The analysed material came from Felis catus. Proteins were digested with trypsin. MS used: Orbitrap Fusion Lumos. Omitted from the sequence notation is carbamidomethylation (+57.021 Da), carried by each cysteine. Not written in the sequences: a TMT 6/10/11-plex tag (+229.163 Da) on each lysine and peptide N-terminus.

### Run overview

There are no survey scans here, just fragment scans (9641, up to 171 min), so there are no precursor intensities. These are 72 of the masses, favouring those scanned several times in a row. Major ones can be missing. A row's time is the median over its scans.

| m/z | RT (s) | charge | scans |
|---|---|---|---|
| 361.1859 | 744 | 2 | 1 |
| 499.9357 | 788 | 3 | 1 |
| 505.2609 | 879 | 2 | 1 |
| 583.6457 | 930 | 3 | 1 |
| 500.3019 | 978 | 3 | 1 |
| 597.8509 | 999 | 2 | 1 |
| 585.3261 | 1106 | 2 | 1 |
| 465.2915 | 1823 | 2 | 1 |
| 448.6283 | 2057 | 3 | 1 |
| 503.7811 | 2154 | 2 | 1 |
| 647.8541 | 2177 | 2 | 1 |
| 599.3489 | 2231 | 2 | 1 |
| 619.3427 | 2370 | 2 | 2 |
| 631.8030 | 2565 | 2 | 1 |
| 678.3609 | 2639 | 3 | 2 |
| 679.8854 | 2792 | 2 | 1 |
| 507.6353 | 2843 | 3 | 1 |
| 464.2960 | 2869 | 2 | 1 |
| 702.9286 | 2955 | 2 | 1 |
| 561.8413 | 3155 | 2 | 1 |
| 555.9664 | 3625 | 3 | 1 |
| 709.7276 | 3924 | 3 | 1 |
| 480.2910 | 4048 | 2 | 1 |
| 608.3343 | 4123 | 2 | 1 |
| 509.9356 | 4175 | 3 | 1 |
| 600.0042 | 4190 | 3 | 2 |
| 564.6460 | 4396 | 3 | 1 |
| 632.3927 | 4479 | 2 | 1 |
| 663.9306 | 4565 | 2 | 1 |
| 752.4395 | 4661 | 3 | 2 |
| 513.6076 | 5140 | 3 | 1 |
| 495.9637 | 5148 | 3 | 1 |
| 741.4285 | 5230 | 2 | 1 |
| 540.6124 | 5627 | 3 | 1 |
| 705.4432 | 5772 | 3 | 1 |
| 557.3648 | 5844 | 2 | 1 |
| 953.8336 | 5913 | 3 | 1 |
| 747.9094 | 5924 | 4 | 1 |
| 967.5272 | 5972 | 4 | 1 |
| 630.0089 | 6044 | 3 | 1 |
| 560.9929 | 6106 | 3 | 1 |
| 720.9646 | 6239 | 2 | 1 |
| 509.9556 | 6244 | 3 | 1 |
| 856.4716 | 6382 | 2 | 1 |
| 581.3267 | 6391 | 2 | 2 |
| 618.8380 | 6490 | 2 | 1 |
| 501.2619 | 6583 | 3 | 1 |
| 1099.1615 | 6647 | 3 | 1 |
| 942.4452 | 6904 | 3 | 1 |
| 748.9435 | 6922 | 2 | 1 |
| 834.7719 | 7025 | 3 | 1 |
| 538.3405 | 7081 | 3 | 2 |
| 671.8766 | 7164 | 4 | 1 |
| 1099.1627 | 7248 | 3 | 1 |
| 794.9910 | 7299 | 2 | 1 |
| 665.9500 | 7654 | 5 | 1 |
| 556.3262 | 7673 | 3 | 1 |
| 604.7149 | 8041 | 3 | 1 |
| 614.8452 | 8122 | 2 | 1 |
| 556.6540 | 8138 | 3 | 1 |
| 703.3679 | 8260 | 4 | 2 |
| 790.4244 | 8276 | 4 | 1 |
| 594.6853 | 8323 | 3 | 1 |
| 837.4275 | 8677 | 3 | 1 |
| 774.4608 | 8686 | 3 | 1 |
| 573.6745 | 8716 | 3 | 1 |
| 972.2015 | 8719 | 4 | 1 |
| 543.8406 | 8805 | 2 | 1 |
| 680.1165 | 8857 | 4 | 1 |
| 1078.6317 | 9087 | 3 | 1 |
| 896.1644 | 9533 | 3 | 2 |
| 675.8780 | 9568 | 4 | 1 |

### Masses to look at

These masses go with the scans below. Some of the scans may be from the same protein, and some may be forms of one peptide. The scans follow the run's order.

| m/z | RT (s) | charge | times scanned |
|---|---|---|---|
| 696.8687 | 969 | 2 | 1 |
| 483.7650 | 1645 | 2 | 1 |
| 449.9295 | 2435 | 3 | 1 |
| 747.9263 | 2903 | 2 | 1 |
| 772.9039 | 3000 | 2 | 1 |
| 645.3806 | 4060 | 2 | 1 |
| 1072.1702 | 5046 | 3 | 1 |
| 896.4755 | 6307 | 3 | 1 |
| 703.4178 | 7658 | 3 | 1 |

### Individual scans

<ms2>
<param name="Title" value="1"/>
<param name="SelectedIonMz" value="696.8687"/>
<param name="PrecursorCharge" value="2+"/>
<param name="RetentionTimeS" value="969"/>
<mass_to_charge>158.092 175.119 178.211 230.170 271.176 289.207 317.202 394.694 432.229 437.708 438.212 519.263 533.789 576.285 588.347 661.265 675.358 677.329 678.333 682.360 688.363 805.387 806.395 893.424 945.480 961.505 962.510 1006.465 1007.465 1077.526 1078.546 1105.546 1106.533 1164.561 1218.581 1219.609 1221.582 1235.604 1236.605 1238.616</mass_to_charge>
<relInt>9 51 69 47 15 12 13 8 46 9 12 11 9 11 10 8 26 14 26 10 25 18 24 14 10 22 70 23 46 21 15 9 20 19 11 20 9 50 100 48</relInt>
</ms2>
Putative peptide: SDSGTQSNVLR
Conf.: firm
Lower-ranked matches: n/a
Assignments: {"158.092": "y1-NH3", "175.119": "y1", "230.170": "cleaved tag", "271.176": "y2-NH3", "289.207": "a1", "317.202": "b1", "432.229": "b2", "519.263": "b3", "576.285": "b4", "588.347": "y5", "677.329": "b5", "688.363": "parent-NH3^2+", "805.387": "b6", "961.505": "y9", "1006.465": "b8", "1105.546": "b9"}

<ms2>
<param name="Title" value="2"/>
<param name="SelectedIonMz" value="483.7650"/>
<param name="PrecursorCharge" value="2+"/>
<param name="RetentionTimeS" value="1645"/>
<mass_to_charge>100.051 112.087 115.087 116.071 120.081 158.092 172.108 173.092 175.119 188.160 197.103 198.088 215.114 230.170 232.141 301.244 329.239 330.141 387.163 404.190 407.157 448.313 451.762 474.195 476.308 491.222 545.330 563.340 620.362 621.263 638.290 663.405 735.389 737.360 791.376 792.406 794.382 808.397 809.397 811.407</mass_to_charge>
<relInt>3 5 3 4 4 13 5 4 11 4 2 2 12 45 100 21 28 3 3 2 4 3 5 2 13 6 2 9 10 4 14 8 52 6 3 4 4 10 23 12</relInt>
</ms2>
Putative peptide: VFSGDGR
Conf.: firm
Lower-ranked matches: n/a
Assignments: {"112.087": "immonium R-NH3", "120.081": "immonium F", "158.092": "y1-NH3", "175.119": "y1", "215.114": "y2-NH3", "230.170": "cleaved tag", "232.141": "y2", "301.244": "a1", "329.239": "b1", "330.141": "y3-NH3", "387.163": "y4-NH3", "404.190": "y4", "407.157": "FSGD internal", "448.313": "a2", "474.195": "y5-NH3", "476.308": "b2", "491.222": "y5", "545.330": "b3-H2O", "563.340": "b3", "620.362": "b4", "621.263": "y6-NH3", "638.290": "y6", "735.389": "b5", "792.406": "b6"}

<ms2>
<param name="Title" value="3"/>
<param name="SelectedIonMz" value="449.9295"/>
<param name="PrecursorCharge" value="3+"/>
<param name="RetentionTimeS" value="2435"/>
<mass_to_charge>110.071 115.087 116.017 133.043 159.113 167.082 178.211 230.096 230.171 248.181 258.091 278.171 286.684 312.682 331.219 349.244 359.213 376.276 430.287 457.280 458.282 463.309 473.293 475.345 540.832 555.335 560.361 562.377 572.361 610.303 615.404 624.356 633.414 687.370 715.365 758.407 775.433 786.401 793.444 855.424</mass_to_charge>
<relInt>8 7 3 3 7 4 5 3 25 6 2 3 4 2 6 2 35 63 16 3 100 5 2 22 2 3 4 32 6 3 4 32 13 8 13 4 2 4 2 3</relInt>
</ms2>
Putative peptide: EVPCASVK
Conf.: firm
Lower-ranked matches: n/a
Assignments: {"133.043": "immonium C(cam)", "230.096": "PC-CO internal", "230.171": "cleaved tag", "258.091": "PC internal", "331.219": "a1", "359.213": "b1", "376.276": "y1", "430.287": "a2", "458.282": "b2", "475.345": "y2", "555.335": "b3", "562.377": "y3", "615.404": "y4-H2O", "633.414": "y4", "687.370": "a4", "715.365": "b4", "758.407": "a5", "775.433": "y5-H2O", "786.401": "b5", "793.444": "y5", "855.424": "b6-H2O"}

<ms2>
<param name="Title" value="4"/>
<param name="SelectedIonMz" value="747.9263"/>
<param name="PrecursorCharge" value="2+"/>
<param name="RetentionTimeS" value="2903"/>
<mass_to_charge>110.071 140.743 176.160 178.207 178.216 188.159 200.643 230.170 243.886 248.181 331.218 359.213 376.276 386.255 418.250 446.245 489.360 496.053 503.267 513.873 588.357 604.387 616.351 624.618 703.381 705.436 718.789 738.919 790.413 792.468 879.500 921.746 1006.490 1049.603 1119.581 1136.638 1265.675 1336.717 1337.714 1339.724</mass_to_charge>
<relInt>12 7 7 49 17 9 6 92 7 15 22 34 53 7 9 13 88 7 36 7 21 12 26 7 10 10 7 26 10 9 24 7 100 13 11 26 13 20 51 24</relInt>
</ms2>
Putative peptide: ESGLSSTDIK
Conf.: firm
Lower-ranked matches: n/a
Assignments: {"230.170": "cleaved tag", "331.218": "a1", "359.213": "b1", "376.276": "y1", "418.250": "a2", "446.245": "b2", "489.360": "y2", "503.267": "b3", "588.357": "a4", "604.387": "y3", "616.351": "b4", "703.381": "b5", "705.436": "y4", "738.919": "parent-H2O^2+", "790.413": "b6", "792.468": "y5", "879.500": "y6", "1006.490": "b8", "1049.603": "y8", "1119.581": "b9", "1136.638": "y9"}

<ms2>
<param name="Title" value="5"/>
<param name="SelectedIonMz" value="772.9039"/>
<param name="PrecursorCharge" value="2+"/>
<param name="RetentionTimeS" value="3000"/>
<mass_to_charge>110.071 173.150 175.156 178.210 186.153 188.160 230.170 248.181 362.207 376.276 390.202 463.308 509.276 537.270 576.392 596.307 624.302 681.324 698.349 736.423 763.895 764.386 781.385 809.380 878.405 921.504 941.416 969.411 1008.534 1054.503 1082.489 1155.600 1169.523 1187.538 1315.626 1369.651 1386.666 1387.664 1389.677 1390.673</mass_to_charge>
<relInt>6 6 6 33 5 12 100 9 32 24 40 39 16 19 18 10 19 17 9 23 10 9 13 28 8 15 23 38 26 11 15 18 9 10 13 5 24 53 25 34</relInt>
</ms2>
Putative peptide: CFSGQCISK
Conf.: firm
Lower-ranked matches: n/a
Assignments: {"230.170": "cleaved tag", "362.207": "a1", "376.276": "y1", "390.202": "b1", "463.308": "y2", "509.276": "a2", "537.270": "b2", "576.392": "y3", "596.307": "a3", "624.302": "b3", "681.324": "b4", "736.423": "y4", "763.895": "parent-H2O^2+", "764.386": "parent-NH3^2+", "781.385": "a5", "809.380": "b5", "921.504": "y6", "941.416": "a6", "969.411": "b6", "1008.534": "y7", "1054.503": "a7", "1082.489": "b7", "1155.600": "y8", "1169.523": "b8"}

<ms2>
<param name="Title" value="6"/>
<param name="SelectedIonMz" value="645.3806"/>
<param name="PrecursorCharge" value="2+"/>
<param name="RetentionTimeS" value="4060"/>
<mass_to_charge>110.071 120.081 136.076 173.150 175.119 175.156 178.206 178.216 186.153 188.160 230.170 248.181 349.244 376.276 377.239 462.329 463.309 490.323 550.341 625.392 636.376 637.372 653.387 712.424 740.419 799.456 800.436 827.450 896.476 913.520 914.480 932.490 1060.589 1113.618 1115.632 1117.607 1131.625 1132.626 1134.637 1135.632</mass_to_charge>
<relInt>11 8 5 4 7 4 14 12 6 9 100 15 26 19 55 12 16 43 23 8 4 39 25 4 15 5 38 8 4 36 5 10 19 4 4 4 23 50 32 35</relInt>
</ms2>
Putative peptide: FLYSSSK
Conf.: firm
Lower-ranked matches: n/a
Assignments: {"120.081": "immonium F", "136.076": "immonium Y", "230.170": "cleaved tag", "349.244": "a1", "376.276": "y1", "377.239": "b1", "462.329": "a2", "463.309": "y2", "490.323": "b2", "550.341": "y3", "625.392": "a3", "636.376": "parent-H2O^2+", "637.372": "y4", "653.387": "b3", "712.424": "a4", "740.419": "b4", "799.456": "a5", "800.436": "y5", "827.450": "b5", "896.476": "b6-H2O", "913.520": "y6", "914.480": "b6"}

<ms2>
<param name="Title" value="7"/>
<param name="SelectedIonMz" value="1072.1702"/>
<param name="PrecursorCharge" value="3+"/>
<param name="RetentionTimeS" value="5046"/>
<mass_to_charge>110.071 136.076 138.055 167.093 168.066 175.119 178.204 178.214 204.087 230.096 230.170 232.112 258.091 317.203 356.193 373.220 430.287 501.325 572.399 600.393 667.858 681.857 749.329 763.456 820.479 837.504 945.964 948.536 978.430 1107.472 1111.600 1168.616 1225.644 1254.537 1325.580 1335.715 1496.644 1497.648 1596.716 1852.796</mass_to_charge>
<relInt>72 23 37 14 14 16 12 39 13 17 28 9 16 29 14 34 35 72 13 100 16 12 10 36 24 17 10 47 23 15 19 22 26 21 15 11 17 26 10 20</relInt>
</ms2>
Putative peptide: SIAVYGQYGGHPCVGNAFETQSCEPTR
Conf.: firm
Lower-ranked matches: n/a
Assignments: {"110.071": "immonium H", "136.076": "immonium Y", "175.119": "y1", "230.096": "PC-CO internal", "230.170": "cleaved tag", "258.091": "PC internal", "317.203": "b1", "356.193": "y3-NH3", "373.220": "y3", "430.287": "b2", "501.325": "b3", "572.399": "a4", "600.393": "b4", "681.857": "b11^2+", "749.329": "y6", "763.456": "b5", "820.479": "b6", "948.536": "b7", "978.430": "y8", "1107.472": "y9", "1111.600": "b8", "1168.616": "b9", "1225.644": "b10", "1254.537": "y10", "1325.580": "y11", "1496.644": "y13", "1497.648": "y13 M+1", "1852.796": "y16"}

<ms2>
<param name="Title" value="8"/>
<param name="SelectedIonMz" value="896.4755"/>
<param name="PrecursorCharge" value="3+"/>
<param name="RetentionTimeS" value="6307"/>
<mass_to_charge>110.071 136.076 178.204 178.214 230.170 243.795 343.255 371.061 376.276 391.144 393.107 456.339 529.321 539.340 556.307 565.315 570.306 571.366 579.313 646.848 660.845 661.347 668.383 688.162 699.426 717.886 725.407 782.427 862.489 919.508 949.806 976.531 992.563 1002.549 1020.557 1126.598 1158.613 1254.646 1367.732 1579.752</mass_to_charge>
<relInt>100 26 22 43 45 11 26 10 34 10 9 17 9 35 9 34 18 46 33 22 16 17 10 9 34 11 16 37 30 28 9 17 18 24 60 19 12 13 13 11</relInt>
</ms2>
Putative peptide: LIDQYGTHYLQSGSLGGEYK
Conf.: firm
Lower-ranked matches: n/a
Assignments: {"110.071": "immonium H", "136.076": "immonium Y", "230.170": "cleaved tag", "343.255": "b1", "376.276": "y1", "456.339": "b2", "539.340": "y2", "570.306": "b8-H2O^2+", "571.366": "b3", "579.313": "b8^2+", "660.845": "b9^2+", "661.347": "b9^2+ M+1", "668.383": "y3", "699.426": "b4", "725.407": "y4", "782.427": "y5", "862.489": "b5", "919.508": "b6", "992.563": "a7", "1002.549": "b7-H2O", "1020.557": "b7", "1126.598": "y9", "1254.646": "y10", "1367.732": "y11"}

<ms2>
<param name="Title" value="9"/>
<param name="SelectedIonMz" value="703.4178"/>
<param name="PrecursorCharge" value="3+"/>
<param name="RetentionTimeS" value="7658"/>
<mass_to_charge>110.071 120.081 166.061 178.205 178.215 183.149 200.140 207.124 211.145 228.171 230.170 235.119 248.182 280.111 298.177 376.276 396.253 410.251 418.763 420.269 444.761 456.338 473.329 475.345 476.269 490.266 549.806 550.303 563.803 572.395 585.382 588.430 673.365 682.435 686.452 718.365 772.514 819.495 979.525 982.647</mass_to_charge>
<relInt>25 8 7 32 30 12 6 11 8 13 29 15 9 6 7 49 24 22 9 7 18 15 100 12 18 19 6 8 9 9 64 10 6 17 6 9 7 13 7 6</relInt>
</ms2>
Putative peptide: LLEPHCFPLSLVPK
Conf.: firm
Lower-ranked matches: n/a
Assignments: {"110.071": "immonium H", "120.081": "immonium F", "183.149": "PL-CO internal", "207.124": "PH-CO internal", "211.145": "PL internal", "230.170": "cleaved tag", "235.119": "PH internal", "298.177": "PLS internal", "376.276": "y1", "410.251": "b5^2+", "456.338": "b2", "473.329": "y2", "490.266": "b6^2+", "563.803": "b7^2+", "572.395": "y3", "585.382": "b3", "682.435": "b4", "772.514": "y5", "819.495": "b5", "979.525": "b6", "982.647": "y7"}

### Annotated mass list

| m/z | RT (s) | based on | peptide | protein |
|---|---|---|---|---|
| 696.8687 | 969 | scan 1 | SDSGTQSNVLR | Complement component C7 (A0ABI7YWA4) |
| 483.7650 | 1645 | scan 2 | VFSGDGR | Complement component C7 (A0ABI7YWA4) |
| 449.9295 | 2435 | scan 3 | EVPCASVK | Complement component C7 (A0ABI7YWA4) |
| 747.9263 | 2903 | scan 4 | ESGLSSTDIK | Complement component C7 (A0ABI7YWA4) |
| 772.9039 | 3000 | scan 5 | CFSGQCISK | Complement component C7 (A0ABI7YWA4) |
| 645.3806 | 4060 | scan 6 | FLYSSSK | Complement component C7 (A0ABI7YWA4) |
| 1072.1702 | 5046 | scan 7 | SIAVYGQYGGHPCVGNAFETQSCEPTR | Complement component C7 (A0ABI7YWA4) |
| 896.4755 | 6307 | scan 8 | LIDQYGTHYLQSGSLGGEYK | Complement component C7 (A0ABI7YWA4) |
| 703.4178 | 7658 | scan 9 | LLEPHCFPLSLVPK | Complement component C7 (A0ABI7YWA4) |

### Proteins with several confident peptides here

- Scans 1, 2, 3, 4, 5, 6, 7, 8 and 9: 9 peptides of Complement component C7 (C7, A0ABI7YWA4). These scans cover residues 72-98, 112-120, 189-195, 316-335, 347-356, 365-371, 383-393, 451-458 and 605-618 of its 893 residues.